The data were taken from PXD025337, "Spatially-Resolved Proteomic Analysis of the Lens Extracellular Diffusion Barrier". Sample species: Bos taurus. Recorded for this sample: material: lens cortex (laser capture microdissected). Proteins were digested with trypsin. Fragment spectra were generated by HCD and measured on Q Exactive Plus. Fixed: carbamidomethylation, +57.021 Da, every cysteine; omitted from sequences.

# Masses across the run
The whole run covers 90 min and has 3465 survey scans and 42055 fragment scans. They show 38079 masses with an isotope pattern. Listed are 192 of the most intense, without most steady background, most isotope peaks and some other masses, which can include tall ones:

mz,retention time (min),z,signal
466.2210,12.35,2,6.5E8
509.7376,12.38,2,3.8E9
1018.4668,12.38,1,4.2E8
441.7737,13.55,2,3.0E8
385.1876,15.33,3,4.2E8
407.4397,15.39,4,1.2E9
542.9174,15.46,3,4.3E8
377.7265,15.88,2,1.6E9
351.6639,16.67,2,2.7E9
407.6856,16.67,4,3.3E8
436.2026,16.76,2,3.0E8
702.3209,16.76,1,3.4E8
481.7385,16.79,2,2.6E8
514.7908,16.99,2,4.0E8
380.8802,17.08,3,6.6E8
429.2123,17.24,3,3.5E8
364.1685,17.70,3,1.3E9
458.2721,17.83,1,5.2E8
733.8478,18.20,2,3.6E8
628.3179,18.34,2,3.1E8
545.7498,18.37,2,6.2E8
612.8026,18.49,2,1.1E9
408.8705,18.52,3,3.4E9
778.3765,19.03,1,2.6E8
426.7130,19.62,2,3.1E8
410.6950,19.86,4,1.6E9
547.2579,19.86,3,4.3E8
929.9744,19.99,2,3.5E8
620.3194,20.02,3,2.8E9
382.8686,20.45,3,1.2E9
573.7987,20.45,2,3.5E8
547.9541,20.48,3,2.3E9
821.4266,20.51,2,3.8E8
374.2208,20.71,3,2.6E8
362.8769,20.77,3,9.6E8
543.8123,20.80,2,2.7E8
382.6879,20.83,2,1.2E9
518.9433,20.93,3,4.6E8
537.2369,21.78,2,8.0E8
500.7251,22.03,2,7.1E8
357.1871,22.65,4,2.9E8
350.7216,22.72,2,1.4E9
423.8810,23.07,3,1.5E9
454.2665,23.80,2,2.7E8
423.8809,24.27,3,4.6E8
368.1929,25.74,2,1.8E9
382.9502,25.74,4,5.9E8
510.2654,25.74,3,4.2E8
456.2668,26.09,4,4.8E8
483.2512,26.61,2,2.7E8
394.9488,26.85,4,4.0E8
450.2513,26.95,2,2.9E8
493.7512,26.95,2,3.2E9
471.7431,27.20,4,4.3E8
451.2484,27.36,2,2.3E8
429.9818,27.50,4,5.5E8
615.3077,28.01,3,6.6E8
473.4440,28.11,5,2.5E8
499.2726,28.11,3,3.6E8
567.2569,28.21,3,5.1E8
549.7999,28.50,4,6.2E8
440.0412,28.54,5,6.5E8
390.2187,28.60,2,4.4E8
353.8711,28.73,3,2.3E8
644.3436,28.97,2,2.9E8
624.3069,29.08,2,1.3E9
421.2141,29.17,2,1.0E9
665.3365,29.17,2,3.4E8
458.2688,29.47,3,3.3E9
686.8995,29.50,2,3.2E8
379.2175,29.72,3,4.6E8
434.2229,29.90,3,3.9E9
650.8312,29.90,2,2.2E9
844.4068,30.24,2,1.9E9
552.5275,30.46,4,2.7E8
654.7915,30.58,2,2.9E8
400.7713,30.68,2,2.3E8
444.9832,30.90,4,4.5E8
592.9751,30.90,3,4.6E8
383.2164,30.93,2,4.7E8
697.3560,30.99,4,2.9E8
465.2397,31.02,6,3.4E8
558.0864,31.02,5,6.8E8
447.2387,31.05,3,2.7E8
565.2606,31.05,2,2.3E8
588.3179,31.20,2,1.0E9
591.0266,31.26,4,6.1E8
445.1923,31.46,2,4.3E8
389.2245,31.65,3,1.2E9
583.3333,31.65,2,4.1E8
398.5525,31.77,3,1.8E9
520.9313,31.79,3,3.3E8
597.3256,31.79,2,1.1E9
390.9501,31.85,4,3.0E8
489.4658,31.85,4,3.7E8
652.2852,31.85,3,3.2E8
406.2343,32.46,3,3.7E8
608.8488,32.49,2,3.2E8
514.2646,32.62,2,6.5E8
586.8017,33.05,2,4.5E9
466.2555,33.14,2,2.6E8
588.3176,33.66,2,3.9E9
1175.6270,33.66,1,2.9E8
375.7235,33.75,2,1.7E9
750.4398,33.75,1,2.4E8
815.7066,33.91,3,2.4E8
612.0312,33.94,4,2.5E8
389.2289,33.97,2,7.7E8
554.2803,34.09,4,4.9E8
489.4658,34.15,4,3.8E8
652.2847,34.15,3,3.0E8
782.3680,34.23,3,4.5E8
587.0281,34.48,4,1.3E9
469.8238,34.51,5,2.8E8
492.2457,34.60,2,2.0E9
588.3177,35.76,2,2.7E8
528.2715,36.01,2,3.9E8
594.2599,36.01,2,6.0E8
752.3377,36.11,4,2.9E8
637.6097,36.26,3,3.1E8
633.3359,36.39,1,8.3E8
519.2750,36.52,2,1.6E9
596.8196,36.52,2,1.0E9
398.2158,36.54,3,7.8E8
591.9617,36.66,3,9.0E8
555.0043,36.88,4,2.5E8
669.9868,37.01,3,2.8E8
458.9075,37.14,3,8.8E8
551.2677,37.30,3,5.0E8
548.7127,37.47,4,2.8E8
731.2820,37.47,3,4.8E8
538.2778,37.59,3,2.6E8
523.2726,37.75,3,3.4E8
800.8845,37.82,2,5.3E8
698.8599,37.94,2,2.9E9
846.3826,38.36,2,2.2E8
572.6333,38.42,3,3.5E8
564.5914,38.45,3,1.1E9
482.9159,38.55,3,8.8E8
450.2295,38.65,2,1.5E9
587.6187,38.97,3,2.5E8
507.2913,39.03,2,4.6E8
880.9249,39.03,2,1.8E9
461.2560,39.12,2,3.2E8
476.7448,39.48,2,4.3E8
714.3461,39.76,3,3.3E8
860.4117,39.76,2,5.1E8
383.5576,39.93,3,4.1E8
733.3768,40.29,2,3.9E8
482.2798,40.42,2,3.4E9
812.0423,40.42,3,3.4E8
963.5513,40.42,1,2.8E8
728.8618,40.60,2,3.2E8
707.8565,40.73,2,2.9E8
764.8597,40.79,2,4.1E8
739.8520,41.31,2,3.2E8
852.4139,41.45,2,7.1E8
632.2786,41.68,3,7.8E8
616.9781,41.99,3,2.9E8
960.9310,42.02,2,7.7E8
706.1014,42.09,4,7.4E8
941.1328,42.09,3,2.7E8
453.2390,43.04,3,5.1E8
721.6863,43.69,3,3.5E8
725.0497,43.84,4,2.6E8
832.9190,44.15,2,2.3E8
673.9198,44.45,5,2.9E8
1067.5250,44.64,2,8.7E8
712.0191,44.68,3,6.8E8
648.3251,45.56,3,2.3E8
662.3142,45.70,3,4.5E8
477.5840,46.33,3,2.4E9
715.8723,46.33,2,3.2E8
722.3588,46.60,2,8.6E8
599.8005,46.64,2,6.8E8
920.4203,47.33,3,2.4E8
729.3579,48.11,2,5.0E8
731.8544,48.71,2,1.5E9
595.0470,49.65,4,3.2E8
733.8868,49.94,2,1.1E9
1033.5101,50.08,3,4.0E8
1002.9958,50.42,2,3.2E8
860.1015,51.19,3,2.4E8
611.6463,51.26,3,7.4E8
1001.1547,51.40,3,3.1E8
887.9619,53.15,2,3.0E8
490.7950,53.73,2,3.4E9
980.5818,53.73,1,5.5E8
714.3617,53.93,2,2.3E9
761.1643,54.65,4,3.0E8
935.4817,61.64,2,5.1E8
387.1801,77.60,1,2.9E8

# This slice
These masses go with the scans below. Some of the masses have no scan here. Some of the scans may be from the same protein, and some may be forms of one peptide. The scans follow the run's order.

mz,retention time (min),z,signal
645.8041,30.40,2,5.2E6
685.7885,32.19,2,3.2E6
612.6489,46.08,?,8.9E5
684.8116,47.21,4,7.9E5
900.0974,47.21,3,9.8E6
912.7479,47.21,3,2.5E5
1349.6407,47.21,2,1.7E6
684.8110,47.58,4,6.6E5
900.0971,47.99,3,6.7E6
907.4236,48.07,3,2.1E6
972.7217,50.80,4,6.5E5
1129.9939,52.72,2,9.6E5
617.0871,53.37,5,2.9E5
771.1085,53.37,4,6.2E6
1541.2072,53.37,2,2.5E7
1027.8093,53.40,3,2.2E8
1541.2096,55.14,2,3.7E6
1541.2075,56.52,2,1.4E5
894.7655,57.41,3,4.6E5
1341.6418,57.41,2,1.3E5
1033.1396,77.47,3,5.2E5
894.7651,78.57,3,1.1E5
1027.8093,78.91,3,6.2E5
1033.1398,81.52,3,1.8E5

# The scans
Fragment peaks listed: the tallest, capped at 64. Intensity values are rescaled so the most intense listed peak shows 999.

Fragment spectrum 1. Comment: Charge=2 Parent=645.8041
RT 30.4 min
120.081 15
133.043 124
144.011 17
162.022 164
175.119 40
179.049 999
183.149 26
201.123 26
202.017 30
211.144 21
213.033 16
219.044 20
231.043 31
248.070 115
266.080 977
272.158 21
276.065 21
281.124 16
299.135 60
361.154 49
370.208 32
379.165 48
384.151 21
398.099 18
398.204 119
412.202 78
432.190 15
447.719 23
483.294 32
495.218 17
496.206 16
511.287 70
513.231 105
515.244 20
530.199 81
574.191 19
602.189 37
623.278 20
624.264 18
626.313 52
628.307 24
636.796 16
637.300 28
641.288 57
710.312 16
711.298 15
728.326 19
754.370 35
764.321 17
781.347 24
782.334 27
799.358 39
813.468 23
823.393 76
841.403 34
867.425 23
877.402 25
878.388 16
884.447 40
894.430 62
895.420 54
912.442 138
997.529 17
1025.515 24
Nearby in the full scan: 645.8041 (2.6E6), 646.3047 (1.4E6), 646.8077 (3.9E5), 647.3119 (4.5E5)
Marked peaks:
y1 +C 179.049
y2 +S 266.080
y3 +L 379.165
b2 +LP 211.144
b5 +SNV 511.287
b6 +D 626.313
b7 +Q 754.370
b8 +S 841.403
b9 +A 912.442
y2-H2O 248.070
y3-H2O 361.154
y4-H2O 432.190
b8-H2O 823.393
b9-H2O 894.430
b9-NH3 895.420
a2 183.149
a5 483.294
a9 884.447
prec-H2O^2 636.796
int(LS) 201.123
int(SAL) 272.158
int(PSN-H2O) 281.124
int(PSN) 299.135
int(PSNV) 398.204
int(PSNVD) 513.231
int(PSNVDQ) 641.288
imm C(cam) 133.043
Likeliest peptide: LPSNVDQSALSC
Certainty: 0.99
From: Alpha-crystallin A chain (CRYAA, P02470)

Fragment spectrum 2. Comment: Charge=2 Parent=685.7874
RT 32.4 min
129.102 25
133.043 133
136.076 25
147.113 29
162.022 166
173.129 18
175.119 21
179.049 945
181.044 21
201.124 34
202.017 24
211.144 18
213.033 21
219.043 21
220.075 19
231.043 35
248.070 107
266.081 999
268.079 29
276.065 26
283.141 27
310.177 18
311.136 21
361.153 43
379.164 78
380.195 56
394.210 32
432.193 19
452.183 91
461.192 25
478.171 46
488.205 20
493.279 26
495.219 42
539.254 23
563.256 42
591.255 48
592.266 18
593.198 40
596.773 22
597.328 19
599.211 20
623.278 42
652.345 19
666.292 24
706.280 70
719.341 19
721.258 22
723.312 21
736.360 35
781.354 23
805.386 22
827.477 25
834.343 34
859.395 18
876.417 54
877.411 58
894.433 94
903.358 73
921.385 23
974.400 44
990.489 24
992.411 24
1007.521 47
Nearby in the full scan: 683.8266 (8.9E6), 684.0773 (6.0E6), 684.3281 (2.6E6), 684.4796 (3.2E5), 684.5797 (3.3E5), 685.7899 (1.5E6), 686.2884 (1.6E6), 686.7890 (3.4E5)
Against scan 1, the neutral mass is about 79.97 Da heavier. Recurring here: scan 1's b2, y1, y2 and y3. Moved by the same mass: that scan's b5 to 591.255, b6 to 706.280, b7 to 834.343, b8 to 921.385, b9 to 992.411.
Marked peaks:
y1 +C 179.049
y2 +S 266.081
y3 +L 379.164
b2 +LP 211.144
b5 +S(+79.97)NV 591.255
b6 +D 706.280
b7 +Q 834.343
b8 +S 921.385
b9 +A 992.411
y2-H2O 248.070
y3-H2O 361.153
y4-H2O 432.193
b4-H3PO4 394.210
b5-H3PO4 493.279
b7-H3PO4 736.360
b8-H2O 903.358
b9-H3PO4 894.433
b9-H2O 974.400
b10-H3PO4 1007.521
a5 563.256
int(LS-CO) 173.129
int(LS) 201.124
int(PS(+79.97)NV) 478.171
int(PS(+79.97)NVD) 593.198
int(PS(+79.97)NVDQ) 721.258
imm C(cam) 133.043
Likeliest peptide: LPS(+79.97)NVDQSALSC
Certainty: 0.99
From: Alpha-crystallin A chain (CRYAA, P02470)

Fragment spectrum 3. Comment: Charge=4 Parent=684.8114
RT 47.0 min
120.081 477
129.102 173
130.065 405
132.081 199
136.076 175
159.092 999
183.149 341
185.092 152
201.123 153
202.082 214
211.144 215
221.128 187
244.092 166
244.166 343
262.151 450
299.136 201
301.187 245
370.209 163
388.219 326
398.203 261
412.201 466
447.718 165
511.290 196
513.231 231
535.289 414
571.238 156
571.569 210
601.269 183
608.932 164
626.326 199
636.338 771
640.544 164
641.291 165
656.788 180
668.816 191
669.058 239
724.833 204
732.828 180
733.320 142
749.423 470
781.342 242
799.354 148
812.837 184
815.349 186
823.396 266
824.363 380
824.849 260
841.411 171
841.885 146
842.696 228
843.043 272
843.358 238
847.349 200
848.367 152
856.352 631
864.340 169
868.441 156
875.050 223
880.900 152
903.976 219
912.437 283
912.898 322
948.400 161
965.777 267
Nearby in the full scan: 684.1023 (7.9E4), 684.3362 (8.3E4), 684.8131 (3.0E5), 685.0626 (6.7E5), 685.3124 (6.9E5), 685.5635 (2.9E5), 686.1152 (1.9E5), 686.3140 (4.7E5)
Against scan 1, the neutral mass is about 1445.62 Da heavier. Shared peaks include scan 1's b2, b5, b8 and b9.
Marked peaks:
y2 +PK 244.166
y3 +G 301.187
y4 +S 388.219
y5 +F 535.289
y6 +T 636.338
y7 +L 749.423
y14^2 732.828
y15^2 +C 812.837
y16^2 +S 856.352
y17^2 +L 912.898
y18^2 +A 948.400
b2 +LP 211.144
b5 +SNV 511.290
b8 +DQS 841.411
b9 +A 912.437
y1-H2O 129.102
y4-H2O 370.209
y16-H2O^2 847.349
y17-CH4SO^2 880.900
b8-H2O 823.396
a2 183.149
int(PS) 185.092
int(LS) 201.123
int(SN) 202.082
int(DQ) 244.092
int(PSN) 299.136
int(PSNV) 398.203
int(PSNVD) 513.231
int(PSNVDQ) 641.291
imm F 120.081
Likeliest peptide: LPSNVDQSALSCSLSADGM(+15.99)LTFSGPK + a calcium ion in place of two protons (+37.947 Da) (site open)
Certainty: 0.90
From: Alpha-crystallin A chain (CRYAA, P02470)

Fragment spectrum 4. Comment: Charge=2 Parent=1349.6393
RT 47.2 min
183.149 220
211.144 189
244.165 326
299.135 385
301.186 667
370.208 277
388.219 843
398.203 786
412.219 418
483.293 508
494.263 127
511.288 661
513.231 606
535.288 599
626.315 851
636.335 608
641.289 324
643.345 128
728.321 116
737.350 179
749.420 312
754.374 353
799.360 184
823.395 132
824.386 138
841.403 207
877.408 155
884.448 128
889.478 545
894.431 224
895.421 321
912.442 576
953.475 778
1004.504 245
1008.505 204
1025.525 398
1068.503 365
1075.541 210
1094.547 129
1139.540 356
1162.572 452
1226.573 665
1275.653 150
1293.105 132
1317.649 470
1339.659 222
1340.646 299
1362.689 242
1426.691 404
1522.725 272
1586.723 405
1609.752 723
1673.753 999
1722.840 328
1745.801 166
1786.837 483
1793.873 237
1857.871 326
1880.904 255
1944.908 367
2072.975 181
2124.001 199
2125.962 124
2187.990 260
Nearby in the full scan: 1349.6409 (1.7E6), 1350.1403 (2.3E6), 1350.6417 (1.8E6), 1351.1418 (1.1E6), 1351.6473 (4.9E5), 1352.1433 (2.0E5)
Against scan 3, the neutral mass is about 37.95 Da lighter. The peaks in common include that scan's b8, b9, y2, y3, y4, y5, y6 and y7.
Marked peaks:
y2 +PK 244.165
y3 +G 301.186
y4 +S 388.219
y5 +F 535.288
y6 +T 636.335
y7 +L 749.420
y9 +GM(+15.99) 953.475
y10 +D 1068.503
y11 +A 1139.540
y12 +S 1226.573
y13 +L 1339.659
y14 +S 1426.691
y15 +C 1586.723
y16 +S 1673.753
y17 +L 1786.837
y18 +A 1857.871
y19 +S 1944.908
y20 +Q 2072.975
y21 +D 2187.990
y25^2 1293.105
b2 +LP 211.144
b4 +SN 412.219
b5 +V 511.288
b6 +D 626.315
b7 +Q 754.374
b8 +S 841.403
b9 +A 912.442
b10 +L 1025.525
b17 1745.801
y4-H2O 370.208
y9-CH4SO 889.478
y10-CH4SO 1004.504
y11-CH4SO 1075.541
y12-CH4SO 1162.572
y13-CH4SO 1275.653
y14-CH4SO 1362.689
y15-CH4SO 1522.725
y16-CH4SO 1609.752
y17-CH4SO 1722.840
y18-CH4SO 1793.873
y19-CH4SO 1880.904
y21-CH4SO 2124.001
b5-NH3 494.263
b7-NH3 737.350
b8-H2O 823.395
b8-NH3 824.386
b9-H2O 894.431
b9-NH3 895.421
b10-NH3 1008.505
b11-H2O 1094.547
a2 183.149
a5 483.293
a9 884.448
int(PSN) 299.135
int(PSNV) 398.203
int(PSNVD) 513.231
int(PSNVDQ) 641.289
Likeliest peptide: LPSNVDQSALSCSLSADGM(+15.99)LTFSGPK
Certainty: 0.99
From: Alpha-crystallin A chain (CRYAA, P02470)

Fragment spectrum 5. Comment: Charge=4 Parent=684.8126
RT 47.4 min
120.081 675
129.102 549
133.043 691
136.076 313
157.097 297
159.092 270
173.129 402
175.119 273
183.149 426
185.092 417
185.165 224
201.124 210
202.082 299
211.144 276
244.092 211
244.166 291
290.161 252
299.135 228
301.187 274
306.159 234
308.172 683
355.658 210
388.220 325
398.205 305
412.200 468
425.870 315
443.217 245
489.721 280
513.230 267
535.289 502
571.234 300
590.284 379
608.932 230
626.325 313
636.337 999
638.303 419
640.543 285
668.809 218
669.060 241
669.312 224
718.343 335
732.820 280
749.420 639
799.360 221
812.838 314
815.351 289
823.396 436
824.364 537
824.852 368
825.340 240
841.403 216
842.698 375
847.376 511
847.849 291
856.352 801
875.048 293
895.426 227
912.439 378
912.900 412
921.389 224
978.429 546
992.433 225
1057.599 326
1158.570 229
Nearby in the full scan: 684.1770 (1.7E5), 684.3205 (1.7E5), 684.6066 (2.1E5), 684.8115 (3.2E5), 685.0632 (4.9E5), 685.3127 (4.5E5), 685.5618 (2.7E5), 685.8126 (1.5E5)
Relative to scan 4, this peptide measures about 37.96 Da heavier. The peaks in common include scan 4's b8, b9, y2, y3, y4, y5, y6 and y7.
Marked peaks:
y2 +PK 244.166
y3 +G 301.187
y4 +S 388.220
y5 +F 535.289
y6 +T 636.337
y7 +L 749.420
y14^2 732.820
y15^2 +C 812.838
y16^2 +S 856.352
y17^2 +L 912.900
b2 +LP 211.144
b6 626.325
b8 +QS 841.403
b9 +A 912.439
y1-H2O 129.102
y16-NH3^2 847.849
b8-H2O 823.396
b8-NH3 824.364
b9-NH3 895.426
a2 183.149
prec-CH4SO^4 668.809
int(PSN) 299.135
int(PSNV) 398.205
int(PSNVD) 513.230
imm F 120.081
imm C(cam) 133.043
prec-CH4SO^4 M+1 669.060
prec-CH4SO^4 M+2 669.312
Likeliest peptide: LPSNVDQSALSCSLSADGM(+15.99)LTFSGPK with a potassium ion in place of a proton (+37.956 Da) (unlocalised)
Certainty: 0.90
From: Alpha-crystallin A chain (CRYAA, P02470)

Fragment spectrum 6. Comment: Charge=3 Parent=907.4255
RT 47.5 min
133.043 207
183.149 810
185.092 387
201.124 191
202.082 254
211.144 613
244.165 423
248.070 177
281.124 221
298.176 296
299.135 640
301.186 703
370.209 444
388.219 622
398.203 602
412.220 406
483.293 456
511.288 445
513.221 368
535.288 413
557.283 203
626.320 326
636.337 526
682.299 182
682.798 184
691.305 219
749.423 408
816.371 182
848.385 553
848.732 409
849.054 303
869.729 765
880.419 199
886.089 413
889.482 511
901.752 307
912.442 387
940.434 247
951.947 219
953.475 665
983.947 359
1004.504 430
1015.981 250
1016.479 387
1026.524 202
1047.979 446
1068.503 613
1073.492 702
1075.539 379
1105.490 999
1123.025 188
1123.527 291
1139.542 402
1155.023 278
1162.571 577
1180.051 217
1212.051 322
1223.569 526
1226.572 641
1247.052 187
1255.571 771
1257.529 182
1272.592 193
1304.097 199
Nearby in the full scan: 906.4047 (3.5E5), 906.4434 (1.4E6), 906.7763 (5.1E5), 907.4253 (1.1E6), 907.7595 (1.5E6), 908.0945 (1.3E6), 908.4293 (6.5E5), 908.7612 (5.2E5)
Marked peaks: nothing assigned
Likeliest peptide: not identified

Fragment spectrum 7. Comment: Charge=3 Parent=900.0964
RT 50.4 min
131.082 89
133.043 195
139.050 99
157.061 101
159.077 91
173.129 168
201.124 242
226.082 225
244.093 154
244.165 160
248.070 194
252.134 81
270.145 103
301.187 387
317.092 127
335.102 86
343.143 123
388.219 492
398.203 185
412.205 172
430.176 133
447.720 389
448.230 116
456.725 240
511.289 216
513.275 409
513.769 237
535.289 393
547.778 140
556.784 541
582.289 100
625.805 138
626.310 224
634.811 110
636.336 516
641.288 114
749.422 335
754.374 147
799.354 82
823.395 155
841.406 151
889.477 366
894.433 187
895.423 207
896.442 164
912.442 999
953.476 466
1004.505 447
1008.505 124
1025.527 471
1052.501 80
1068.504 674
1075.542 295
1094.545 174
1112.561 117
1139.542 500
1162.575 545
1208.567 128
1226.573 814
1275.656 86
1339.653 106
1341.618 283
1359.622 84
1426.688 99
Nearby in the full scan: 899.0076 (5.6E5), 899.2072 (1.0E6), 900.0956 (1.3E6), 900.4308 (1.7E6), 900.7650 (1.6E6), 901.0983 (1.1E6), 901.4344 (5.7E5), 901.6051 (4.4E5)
The same neutral mass as scan 4, at another charge, but 3 min later. Shared peaks include that scan's y6, y7, y9, y10, y11, y12, y13 and y14.
Marked peaks:
y2 +PK 244.165
y3 +G 301.187
y4 +S 388.219
y5 +F 535.289
y6 +T 636.336
y7 +L 749.422
y9 +GM(+15.99) 953.476
y10 +D 1068.504
y11 +A 1139.542
y12 +S 1226.573
y13 +L 1339.653
y14 +S 1426.688
b5 511.289
b6 +D 626.310
b7 +Q 754.374
b8 +S 841.406
b9 +A 912.442
b10 +L 1025.527
b11 +S 1112.561
b13 +CS 1359.622
y9-CH4SO 889.477
y10-CH4SO 1004.505
y11-CH4SO 1075.542
y12-CH4SO 1162.575
y12-H2O 1208.567
y13-CH4SO 1275.656
b8-H2O 823.395
b9-NH3 895.423
b10-NH3 1008.505
b11-H2O 1094.545
b13-H2O 1341.618
int(SA-CO) 131.082
int(SA) 159.077
int(LS-CO) 173.129
int(LS) 201.124
int(DQ) 244.093
int(SC) 248.070
int(SCS-H2O) 317.092
int(SCS) 335.102
int(PSNV) 398.203
int(PSNVDQ) 641.288
imm C(cam) 133.043
Likeliest peptide: LPSNVDQSALSCSLSADGM(+15.99)LTFSGPK
Certainty: 0.98
From: Alpha-crystallin A chain (CRYAA, P02470)

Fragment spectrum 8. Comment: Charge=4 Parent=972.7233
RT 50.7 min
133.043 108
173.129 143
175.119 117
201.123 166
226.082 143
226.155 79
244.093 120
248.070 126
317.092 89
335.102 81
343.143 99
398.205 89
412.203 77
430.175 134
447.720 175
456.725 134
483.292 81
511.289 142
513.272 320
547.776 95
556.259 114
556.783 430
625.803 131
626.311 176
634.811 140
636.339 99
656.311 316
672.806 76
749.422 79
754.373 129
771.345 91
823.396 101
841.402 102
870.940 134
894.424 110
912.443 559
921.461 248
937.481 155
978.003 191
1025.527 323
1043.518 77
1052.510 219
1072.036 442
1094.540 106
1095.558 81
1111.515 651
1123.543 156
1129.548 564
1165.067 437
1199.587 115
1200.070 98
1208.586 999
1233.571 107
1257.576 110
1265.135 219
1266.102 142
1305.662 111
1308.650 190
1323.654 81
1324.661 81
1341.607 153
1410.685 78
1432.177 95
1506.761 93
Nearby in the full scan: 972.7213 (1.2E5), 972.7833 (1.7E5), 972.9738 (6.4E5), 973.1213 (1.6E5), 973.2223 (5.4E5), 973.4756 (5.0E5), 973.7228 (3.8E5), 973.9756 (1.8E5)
Compared with scan 1, this peptide measures about 2597.27 Da heavier. The peaks in common include scan 1's b5, b6, b7, b8 and b9.
Marked peaks:
y1 +R 175.119
y6 656.311
y7 +D 771.345
y11 1111.515
y11^2 556.259
y15 1506.761
y17^2 +FS 870.940
y18^2 +T 921.461
y19^2 +L 978.003
y20^2 +M 1043.518
y21^2 +G 1072.036
y22^2 +D 1129.548
y23^2 +A 1165.067
y24^2 +S 1208.586
y25^2 +L 1265.135
y26^2 +S 1308.650
y28^2 +SC 1432.177
b5 511.289
b6 +D 626.311
b7 +Q 754.373
b8 +S 841.402
b9 +A 912.443
b10 +L 1025.527
y24-H2O^2 1199.587
y24-NH3^2 1200.070
b8-H2O 823.396
b9-H2O 894.424
b11-H2O 1094.540
b13-H2O 1341.607
a5 483.292
int(LS-CO) 173.129
int(LS) 201.123
int(PK) 226.155
int(DQ) 244.093
int(SC) 248.070
int(SCS-H2O) 317.092
int(SCS) 335.102
int(PSNV) 398.205
imm C(cam) 133.043
Likeliest peptide: LPSNVDQSALSCSLSADGMLTFSGPKIPSGVDAGHSER
Certainty: 0.75
Not ruled out: PLSNVDQSALSCSLSADGMLTFSGPKIPSGVDAGHSER (0.25)
The order of two neighbouring residues is in doubt.
From: Alpha-crystallin A chain (CRYAA, P02470), if the peptide is right

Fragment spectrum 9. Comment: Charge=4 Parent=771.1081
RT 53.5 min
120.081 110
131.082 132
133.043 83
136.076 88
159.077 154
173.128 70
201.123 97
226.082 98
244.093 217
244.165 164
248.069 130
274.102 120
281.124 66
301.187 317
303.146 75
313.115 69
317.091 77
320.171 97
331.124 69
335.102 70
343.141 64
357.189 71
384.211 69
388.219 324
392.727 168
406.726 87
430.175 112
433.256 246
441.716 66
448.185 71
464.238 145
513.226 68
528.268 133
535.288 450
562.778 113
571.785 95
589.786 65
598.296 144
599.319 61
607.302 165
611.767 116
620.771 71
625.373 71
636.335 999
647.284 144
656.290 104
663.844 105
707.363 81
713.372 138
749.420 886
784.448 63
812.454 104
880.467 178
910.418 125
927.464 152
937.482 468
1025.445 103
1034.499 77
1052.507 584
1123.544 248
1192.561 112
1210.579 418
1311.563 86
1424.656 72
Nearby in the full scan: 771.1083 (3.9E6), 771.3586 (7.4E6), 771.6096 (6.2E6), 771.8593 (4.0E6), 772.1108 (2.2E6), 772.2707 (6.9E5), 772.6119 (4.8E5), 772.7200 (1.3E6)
Compared with scan 7, the neutral mass is about 383.14 Da heavier. Shared peaks include scan 7's y2, y3, y4, y5, y6 and y7.
Marked peaks:
y2 +PK 244.165
y3 +G 301.187
y4 +S 388.219
y5 +F 535.288
y6 +T 636.335
y7 +L 749.420
y8 +M 880.467
y9 +G 937.482
y10 +D 1052.507
y11 +A 1123.544
y12 +S 1210.579
b2 +YR 320.171
b3 +L 433.256
b7 910.418
b8 +D 1025.445
b8^2 513.226
b10^2 +QS 620.771
b11 +A 1311.563
b11^2 656.290
b12 +L 1424.656
y10-H2O 1034.499
y12-H2O 1192.561
b2-NH3 303.146
b6-H3PO4 713.372
b6-H3PO4^2 357.189
b7-H3PO4^2 406.726
b8-H3PO4 927.464
b8-H3PO4^2 464.238
b9-H3PO4^2 528.268
b10-H3PO4^2 571.785
b10-H2O^2 611.767
b11-H3PO4^2 607.302
b11-H2O^2 647.284
b12-H3PO4^2 663.844
b13-H3PO4^2 707.363
int(SA-CO) 131.082
int(SA) 159.077
int(LS-CO) 173.128
int(LS) 201.123
int(DQ) 244.093
int(SC) 248.069
int(SAD) 274.102
int(DQS-H2O) 313.115
int(SCS-H2O) 317.091
int(DQS) 331.124
int(SCS) 335.102
int(LSCS) 448.185
imm F 120.081
imm C(cam) 133.043
imm Y 136.076
Likeliest peptide: YRLPS(+79.97)NVDQSALSCSLSADGMLTFSGPK
Certainty: 0.98
From: Alpha-crystallin A chain (CRYAA, P02470)

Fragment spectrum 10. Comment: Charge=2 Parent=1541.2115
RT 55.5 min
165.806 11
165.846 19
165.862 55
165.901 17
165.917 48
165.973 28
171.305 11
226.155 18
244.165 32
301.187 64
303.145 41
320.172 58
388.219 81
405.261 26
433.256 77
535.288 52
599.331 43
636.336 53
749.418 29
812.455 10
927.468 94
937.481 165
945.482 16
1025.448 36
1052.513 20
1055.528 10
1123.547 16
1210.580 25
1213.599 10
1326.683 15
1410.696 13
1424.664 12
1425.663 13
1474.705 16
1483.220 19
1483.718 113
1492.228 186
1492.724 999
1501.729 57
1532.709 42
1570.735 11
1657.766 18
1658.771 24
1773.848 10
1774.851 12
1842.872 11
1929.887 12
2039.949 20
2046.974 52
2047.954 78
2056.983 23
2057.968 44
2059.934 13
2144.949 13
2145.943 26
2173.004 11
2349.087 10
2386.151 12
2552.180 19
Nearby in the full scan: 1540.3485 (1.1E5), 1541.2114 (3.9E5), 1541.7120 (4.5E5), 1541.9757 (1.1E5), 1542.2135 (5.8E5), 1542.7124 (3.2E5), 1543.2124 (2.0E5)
The same neutral mass as scan 9, in a different charge state, but 2 min later. Recurring here: that scan's y4, y5, y6, y7, y9, y10, y11 and y12.
Marked peaks:
y2 +PK 244.165
y3 +G 301.187
y4 +S 388.219
y5 +F 535.288
y6 +T 636.336
y7 +L 749.418
y9 +GM 937.481
y10 +D 1052.513
y11 +A 1123.547
y12 +S 1210.580
y14 +SL 1410.696
y15 +C 1570.735
y16 +S 1657.766
y20 2056.983
b2 +YR 320.172
b3 +L 433.256
b8 1025.448
b12 1424.664
b19 2144.949
y2-H2O 226.155
y20-NH3 2039.949
b2-NH3 303.145
b5-H3PO4 599.331
b8-H3PO4 927.468
b9-H3PO4 1055.528
b11-H3PO4 1213.599
b12-H3PO4 1326.683
b16-H3PO4 1773.848
b19-H3PO4 2046.974
a3 405.261
prec-H3PO4^2 1492.228
prec-NH3^2 1532.709
b12 M+1 1425.663
y16 M+1 1658.771
b16-H3PO4 M+1 1774.851
b19 M+1 2145.943
Likeliest peptide: YRLPS(+79.97)NVDQSALSCSLSADGMLTFSGPK
Certainty: 0.98
From: Alpha-crystallin A chain (CRYAA, P02470)

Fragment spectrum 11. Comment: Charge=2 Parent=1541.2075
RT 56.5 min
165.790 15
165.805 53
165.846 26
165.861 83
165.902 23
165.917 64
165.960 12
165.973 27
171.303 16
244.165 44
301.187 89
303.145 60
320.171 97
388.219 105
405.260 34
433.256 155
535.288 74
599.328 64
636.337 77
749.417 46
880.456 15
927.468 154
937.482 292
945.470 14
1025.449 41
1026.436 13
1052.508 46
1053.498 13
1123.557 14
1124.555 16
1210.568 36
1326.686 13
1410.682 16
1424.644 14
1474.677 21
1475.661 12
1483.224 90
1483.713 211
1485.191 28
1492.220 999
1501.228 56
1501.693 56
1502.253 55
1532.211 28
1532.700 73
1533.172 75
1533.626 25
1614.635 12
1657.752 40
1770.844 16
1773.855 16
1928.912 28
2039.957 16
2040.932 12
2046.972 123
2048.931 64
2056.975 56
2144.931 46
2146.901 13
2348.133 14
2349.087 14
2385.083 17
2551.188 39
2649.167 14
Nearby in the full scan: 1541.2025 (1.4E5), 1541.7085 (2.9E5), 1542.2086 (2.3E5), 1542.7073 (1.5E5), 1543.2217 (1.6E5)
Same neutral mass as scan 9, in a different charge state, but 3 min later. The peaks in common include scan 9's y5, y6, y7, y8, y9, y10, y11 and y12.
Marked peaks:
y2 +PK 244.165
y3 +G 301.187
y4 +S 388.219
y5 +F 535.288
y6 +T 636.337
y7 +L 749.417
y8 +M 880.456
y9 +G 937.482
y10 +D 1052.508
y11 +A 1123.557
y12 +S 1210.568
y14 +SL 1410.682
y16 +SC 1657.752
y17 +L 1770.844
y19 +SA 1928.912
y20 +Q 2056.975
y23 +NVD 2385.083
y25 +PS(+79.97) 2649.167
b2 +YR 320.171
b3 +L 433.256
b8 1025.449
b12 1424.644
b19 2144.931
y20-NH3 2039.957
y25-H3PO4 2551.188
b2-NH3 303.145
b5-H3PO4 599.328
b8-H3PO4 927.468
b12-H3PO4 1326.686
b16-H3PO4 1773.855
b19-H3PO4 2046.972
b22-H3PO4 2348.133
a3 405.260
prec-H3PO4^2 1492.220
prec-H2O^2 1532.211
prec-NH3^2 1532.700
y11 M+1 1124.555
Likeliest peptide: YRLPS(+79.97)NVDQSALSCSLSADGMLTFSGPK
Certainty: 0.98
From: Alpha-crystallin A chain (CRYAA, P02470)

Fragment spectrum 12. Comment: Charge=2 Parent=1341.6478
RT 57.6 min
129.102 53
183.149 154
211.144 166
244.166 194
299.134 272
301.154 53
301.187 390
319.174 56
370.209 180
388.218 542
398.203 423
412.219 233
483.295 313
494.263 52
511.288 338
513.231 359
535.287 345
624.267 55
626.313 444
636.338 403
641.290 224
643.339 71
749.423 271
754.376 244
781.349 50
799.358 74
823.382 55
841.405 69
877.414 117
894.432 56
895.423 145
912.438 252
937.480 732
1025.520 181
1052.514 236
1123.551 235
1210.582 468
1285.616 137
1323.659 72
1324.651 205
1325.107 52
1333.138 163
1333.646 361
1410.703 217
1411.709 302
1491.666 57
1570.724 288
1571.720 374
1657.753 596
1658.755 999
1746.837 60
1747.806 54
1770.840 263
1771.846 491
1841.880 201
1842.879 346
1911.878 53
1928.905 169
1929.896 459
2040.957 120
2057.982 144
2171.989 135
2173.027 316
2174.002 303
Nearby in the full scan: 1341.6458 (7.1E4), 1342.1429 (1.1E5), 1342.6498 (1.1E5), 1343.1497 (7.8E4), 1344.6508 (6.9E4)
Relative to scan 4, this peptide measures about 15.98 Da lighter. Recurring here: scan 4's b9, b10, y2, y3, y4, y5, y6 and y7. Moved by the same mass: scan 4's y9 to 937.480, y10 to 1052.514, y11 to 1123.551, y12 to 1210.582, y13 to 1323.659.
Marked peaks:
y2 +PK 244.166
y3 +G 301.187
y4 +S 388.218
y5 +F 535.287
y6 +T 636.338
y7 +L 749.423
y9 +GM 937.480
y10 +D 1052.514
y11 +A 1123.551
y12 +S 1210.582
y13 +L 1323.659
y14 +S 1410.703
y15 +C 1570.724
y16 +S 1657.753
y17 +L 1770.840
y18 +A 1841.880
y19 +S 1928.905
y21 +DQ 2171.989
b2 +LP 211.144
b4 +SN 412.219
b5 +V 511.288
b6 +D 626.313
b7 +Q 754.376
b8 +S 841.405
b9 +A 912.438
b10 +L 1025.520
y1-H2O 129.102
y4-H2O 370.209
y17-NH3^2 877.414
y19-NH3 1911.878
b5-NH3 494.263
b9-H2O 894.432
b9-NH3 895.423
a2 183.149
a5 483.295
prec-NH3^2 1333.138
int(PSN) 299.134
int(PSNV) 398.203
int(PSNVD) 513.231
int(PSNVDQ) 641.290
prec-NH3^2 M+1 1333.646
y14 M+1 1411.709
y15 M+1 1571.720
y16 M+1 1658.755
y17 M+1 1771.846
y18 M+1 1842.879
Likeliest peptide: LPSNVDQSALSCSLSADGMLTFSGPK
Certainty: 0.99
From: Alpha-crystallin A chain (CRYAA, P02470)

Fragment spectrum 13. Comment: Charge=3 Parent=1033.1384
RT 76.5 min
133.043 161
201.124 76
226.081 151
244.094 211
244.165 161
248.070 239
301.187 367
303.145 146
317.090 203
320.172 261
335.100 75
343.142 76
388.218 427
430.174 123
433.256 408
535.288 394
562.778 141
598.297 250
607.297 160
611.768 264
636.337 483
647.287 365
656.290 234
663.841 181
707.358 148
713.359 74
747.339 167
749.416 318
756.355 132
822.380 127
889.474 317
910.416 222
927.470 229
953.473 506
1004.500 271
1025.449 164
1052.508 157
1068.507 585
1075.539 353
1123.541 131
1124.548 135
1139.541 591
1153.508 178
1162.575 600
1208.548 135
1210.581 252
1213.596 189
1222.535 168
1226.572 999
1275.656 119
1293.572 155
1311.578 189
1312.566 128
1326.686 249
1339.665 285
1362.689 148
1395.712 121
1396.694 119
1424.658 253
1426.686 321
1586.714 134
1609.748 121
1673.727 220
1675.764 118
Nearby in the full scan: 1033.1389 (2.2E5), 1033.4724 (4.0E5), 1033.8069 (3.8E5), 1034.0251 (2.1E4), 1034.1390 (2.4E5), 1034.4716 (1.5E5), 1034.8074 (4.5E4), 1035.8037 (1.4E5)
Against scan 10, the neutral mass is about 15.98 Da heavier. Shared peaks include that scan's b8, b12, y2, y3, y4, y5, y6 and y7. Shifted by that mass: that scan's y9 to 953.473, y10 to 1068.507, y11 to 1139.541, y12 to 1226.572, y14 to 1426.686.
Marked peaks:
y2 +PK 244.165
y3 +G 301.187
y4 +S 388.218
y5 +F 535.288
y6 +T 636.337
y7 +L 749.416
y9 +GM(+15.99) 953.473
y10 +D 1068.507
y11 +A 1139.541
y12 +S 1226.572
y13 +L 1339.665
y14 +S 1426.686
y15 +C 1586.714
y16 +S 1673.727
b2 +YR 320.172
b3 +L 433.256
b7 910.416
b8 +D 1025.449
b9 +Q 1153.508
b11 +SA 1311.578
b11^2 656.290
b12 +L 1424.658
b13^2 +S 756.355
y9-CH4SO 889.474
y10-CH4SO 1004.500
y11-CH4SO 1075.539
y12-CH4SO 1162.575
y12-H2O 1208.548
y13-CH4SO 1275.656
y14-CH4SO 1362.689
y16-CH4SO 1609.748
b2-NH3 303.145
b8-H3PO4 927.470
b10-H2O 1222.535
b10-H2O^2 611.768
b11-H3PO4 1213.596
b11-H2O 1293.572
b11-H3PO4^2 607.297
b11-H2O^2 647.287
b12-H3PO4 1326.686
b12-H3PO4^2 663.841
b13-H3PO4^2 707.358
b13-H2O^2 747.339
b20-H3PO4^2 1052.508
int(LS) 201.124
int(DQ) 244.094
int(SC) 248.070
int(SCS-H2O) 317.090
int(SCS) 335.100
imm C(cam) 133.043
Likeliest peptide: YRLPS(+79.97)NVDQSALSCSLSADGM(+15.99)LTFSGPK
Certainty: 0.95
From: Alpha-crystallin A chain (CRYAA, P02470)

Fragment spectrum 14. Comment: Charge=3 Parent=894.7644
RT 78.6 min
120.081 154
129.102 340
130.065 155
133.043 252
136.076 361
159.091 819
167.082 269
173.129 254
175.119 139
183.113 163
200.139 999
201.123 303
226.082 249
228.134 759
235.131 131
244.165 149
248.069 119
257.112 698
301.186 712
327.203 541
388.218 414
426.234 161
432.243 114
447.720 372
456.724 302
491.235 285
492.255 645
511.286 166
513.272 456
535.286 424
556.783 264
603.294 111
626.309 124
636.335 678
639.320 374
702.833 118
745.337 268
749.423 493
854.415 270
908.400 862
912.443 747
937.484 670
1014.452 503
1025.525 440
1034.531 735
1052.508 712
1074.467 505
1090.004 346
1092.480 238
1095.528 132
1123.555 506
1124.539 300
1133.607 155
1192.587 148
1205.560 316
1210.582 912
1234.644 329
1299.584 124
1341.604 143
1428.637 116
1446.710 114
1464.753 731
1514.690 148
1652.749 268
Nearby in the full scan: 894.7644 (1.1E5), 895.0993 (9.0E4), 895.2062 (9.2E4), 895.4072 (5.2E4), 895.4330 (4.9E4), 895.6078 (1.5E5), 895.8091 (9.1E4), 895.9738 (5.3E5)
Same neutral mass as scan 12, at another charge, but 21 min later. The peaks in common include scan 12's y4, y5, y6, y7, y9, y10, y11 and y12.
Marked peaks:
y2 +PK 244.165
y3 +G 301.186
y4 +S 388.218
y5 +F 535.286
y6 +T 636.335
y7 +L 749.423
y9 +GM 937.484
y10 +D 1052.508
y11 +A 1123.555
y12 +S 1210.582
b5 511.286
b6 +D 626.309
b9 +QSA 912.443
b10 +L 1025.525
y1-H2O 129.102
b11-NH3 1095.528
b13-H2O 1341.604
imm F 120.081
imm C(cam) 133.043
Likeliest peptide: LPSNVDQSALSCSLSADGMLTFSGPK
Certainty: 0.98
From: Alpha-crystallin A chain (CRYAA, P02470)

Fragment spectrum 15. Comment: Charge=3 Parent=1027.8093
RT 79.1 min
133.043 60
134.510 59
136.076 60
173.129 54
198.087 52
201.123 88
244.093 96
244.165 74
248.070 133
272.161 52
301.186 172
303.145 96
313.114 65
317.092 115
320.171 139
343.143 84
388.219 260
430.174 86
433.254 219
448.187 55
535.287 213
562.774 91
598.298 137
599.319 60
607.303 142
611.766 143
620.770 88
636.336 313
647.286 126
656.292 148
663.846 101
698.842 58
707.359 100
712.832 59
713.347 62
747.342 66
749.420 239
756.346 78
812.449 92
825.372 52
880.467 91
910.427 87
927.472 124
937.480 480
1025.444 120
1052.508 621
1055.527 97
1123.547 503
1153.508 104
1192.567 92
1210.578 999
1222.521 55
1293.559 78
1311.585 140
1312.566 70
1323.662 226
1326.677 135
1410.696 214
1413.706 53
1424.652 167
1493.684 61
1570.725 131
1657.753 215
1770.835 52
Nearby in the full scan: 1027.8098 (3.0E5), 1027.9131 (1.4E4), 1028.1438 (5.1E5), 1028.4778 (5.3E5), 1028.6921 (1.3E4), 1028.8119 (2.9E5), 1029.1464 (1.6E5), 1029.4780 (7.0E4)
Same neutral mass as scan 10, in a different charge state, but 24 min later. Shared peaks include that scan's y7, y9, y10, y11, y12, y14, y15 and y16.
Marked peaks:
y2 +PK 244.165
y3 +G 301.186
y4 +S 388.219
y5 +F 535.287
y6 +T 636.336
y7 +L 749.420
y8 +M 880.467
y9 +G 937.480
y10 +D 1052.508
y11 +A 1123.547
y12 +S 1210.578
y13 +L 1323.662
y14 +S 1410.696
y15 +C 1570.725
y16 +S 1657.753
y17 +L 1770.835
b2 +YR 320.171
b3 +L 433.254
b7 910.427
b8 +D 1025.444
b9 +Q 1153.508
b10^2 +S 620.770
b11 +A 1311.585
b11^2 656.292
b12 +L 1424.652
b12^2 712.832
b13^2 +S 756.346
y12-H2O 1192.567
b2-NH3 303.145
b7-H3PO4 812.449
b8-H3PO4 927.472
b9-H3PO4 1055.527
b10-H2O 1222.521
b10-H2O^2 611.766
b11-H2O 1293.559
b11-H3PO4^2 607.303
b11-H2O^2 647.286
b12-H3PO4 1326.677
b12-H3PO4^2 663.846
b13-H3PO4 1413.706
b13-H2O 1493.684
b13-H3PO4^2 707.359
b13-H2O^2 747.342
int(LS-CO) 173.129
int(LS) 201.123
int(DQ) 244.093
int(SC) 248.070
int(SAL) 272.161
int(LSCS) 448.187
imm C(cam) 133.043
imm Y 136.076
Likeliest peptide: YRLPS(+79.97)NVDQSALSCSLSADGMLTFSGPK
Certainty: 0.95
From: Alpha-crystallin A chain (CRYAA, P02470)

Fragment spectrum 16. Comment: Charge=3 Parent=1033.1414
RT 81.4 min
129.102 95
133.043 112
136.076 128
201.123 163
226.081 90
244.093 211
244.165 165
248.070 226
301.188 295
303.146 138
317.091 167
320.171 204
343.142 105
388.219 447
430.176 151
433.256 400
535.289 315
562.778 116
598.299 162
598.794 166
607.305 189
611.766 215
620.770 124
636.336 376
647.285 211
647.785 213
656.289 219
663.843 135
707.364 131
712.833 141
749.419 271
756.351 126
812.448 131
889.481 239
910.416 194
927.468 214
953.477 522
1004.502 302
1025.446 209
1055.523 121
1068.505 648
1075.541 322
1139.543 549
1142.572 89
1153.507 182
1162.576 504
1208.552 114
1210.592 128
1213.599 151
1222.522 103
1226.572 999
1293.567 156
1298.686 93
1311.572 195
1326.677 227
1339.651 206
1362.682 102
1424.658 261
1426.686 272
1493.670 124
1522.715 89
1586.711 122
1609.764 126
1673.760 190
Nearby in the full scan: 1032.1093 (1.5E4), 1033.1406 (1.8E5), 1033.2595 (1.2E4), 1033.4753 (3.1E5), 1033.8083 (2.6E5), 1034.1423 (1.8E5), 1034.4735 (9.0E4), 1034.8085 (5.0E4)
Same precursor as scan 13, but 5 min later. The peaks in common include scan 13's y9, y10, y11, y12, y13, y14, y15 and y16.
Marked peaks:
y2 +PK 244.165
y3 +G 301.188
y4 +S 388.219
y5 +F 535.289
y6 +T 636.336
y7 +L 749.419
y9 +GM(+15.99) 953.477
y10 +D 1068.505
y11 +A 1139.543
y12 +S 1226.572
y13 +L 1339.651
y14 +S 1426.686
y15 +C 1586.711
y16 +S 1673.760
b2 +YR 320.171
b3 +L 433.256
b7 910.416
b8 +D 1025.446
b9 +Q 1153.507
b10^2 +S 620.770
b11 +A 1311.572
b11^2 656.289
b12 +L 1424.658
b12^2 712.833
b13^2 +S 756.351
y1-H2O 129.102
y9-CH4SO 889.481
y10-CH4SO 1004.502
y11-CH4SO 1075.541
y12-CH4SO 1162.576
y12-H2O 1208.552
y14-CH4SO 1362.682
y15-CH4SO 1522.715
y16-CH4SO 1609.764
b2-NH3 303.146
b7-H3PO4 812.448
b8-H3PO4 927.468
b9-H3PO4 1055.523
b10-H3PO4 1142.572
b10-H2O 1222.522
b10-H2O^2 611.766
b11-H3PO4 1213.599
b11-H2O 1293.567
b11-H3PO4^2 607.305
b11-H2O^2 647.285
b11-NH3^2 647.785
b12-H3PO4 1326.677
b12-H3PO4^2 663.843
b13-H2O 1493.670
b13-H3PO4^2 707.364
int(LS) 201.123
int(DQ) 244.093
int(SC) 248.070
imm C(cam) 133.043
imm Y 136.076
Likeliest peptide: YRLPS(+79.97)NVDQSALSCSLSADGM(+15.99)LTFSGPK
Certainty: 0.98
From: Alpha-crystallin A chain (CRYAA, P02470)

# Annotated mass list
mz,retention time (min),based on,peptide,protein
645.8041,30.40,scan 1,LPSNVDQSALSC,CRYAA
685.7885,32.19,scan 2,LPS(+79.97)NVDQSALSC,CRYAA
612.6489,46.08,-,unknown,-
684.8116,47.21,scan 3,LPSNVDQSALSCSLSADGM(+15.99)LTFSGPK + a calcium ion in place of two protons (+37.947 Da) (site open),CRYAA
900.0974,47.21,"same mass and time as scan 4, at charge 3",LPSNVDQSALSCSLSADGM(+15.99)LTFSGPK,CRYAA
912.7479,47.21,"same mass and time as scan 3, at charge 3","LPSNVDQSALSCSLSADGM(+15.99)LTFSGPK, carrying a calcium ion in place of two protons (+37.947 Da) at an undetermined site",CRYAA
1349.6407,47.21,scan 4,LPSNVDQSALSCSLSADGM(+15.99)LTFSGPK,CRYAA
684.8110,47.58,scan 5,LPSNVDQSALSCSLSADGM(+15.99)LTFSGPK + a potassium ion in place of a proton (+37.956 Da) (site open),CRYAA
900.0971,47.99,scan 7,LPSNVDQSALSCSLSADGM(+15.99)LTFSGPK,CRYAA
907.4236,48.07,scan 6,unknown,-
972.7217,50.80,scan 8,LPSNVDQSALSCSLSADGMLTFSGPKIPSGVDAGHSER (uncertain),"CRYAA, if the peptide is right"
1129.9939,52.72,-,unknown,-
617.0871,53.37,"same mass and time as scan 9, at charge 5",YRLPS(+79.97)NVDQSALSCSLSADGMLTFSGPK,CRYAA
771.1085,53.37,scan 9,YRLPS(+79.97)NVDQSALSCSLSADGMLTFSGPK,CRYAA
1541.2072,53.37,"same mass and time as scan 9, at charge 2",YRLPS(+79.97)NVDQSALSCSLSADGMLTFSGPK,CRYAA
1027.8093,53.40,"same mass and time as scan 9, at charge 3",YRLPS(+79.97)NVDQSALSCSLSADGMLTFSGPK,CRYAA
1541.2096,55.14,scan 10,YRLPS(+79.97)NVDQSALSCSLSADGMLTFSGPK,CRYAA
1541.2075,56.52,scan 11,YRLPS(+79.97)NVDQSALSCSLSADGMLTFSGPK,CRYAA
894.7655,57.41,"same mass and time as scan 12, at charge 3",LPSNVDQSALSCSLSADGMLTFSGPK,CRYAA
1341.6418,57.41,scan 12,LPSNVDQSALSCSLSADGMLTFSGPK,CRYAA
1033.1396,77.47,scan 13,YRLPS(+79.97)NVDQSALSCSLSADGM(+15.99)LTFSGPK,CRYAA
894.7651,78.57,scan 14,LPSNVDQSALSCSLSADGMLTFSGPK,CRYAA
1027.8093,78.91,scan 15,YRLPS(+79.97)NVDQSALSCSLSADGMLTFSGPK,CRYAA
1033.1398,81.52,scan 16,YRLPS(+79.97)NVDQSALSCSLSADGM(+15.99)LTFSGPK,CRYAA

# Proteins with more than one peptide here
- Scans 1, 2, 3, 4, 5, 7, 9, 10, 11, 12, 13, 14, 15 and 16: 3 peptides of Alpha-crystallin A chain (CRYAA, P02470). These scans cover residues 118-145 of its 173 residues. Scan 8 may belong here too.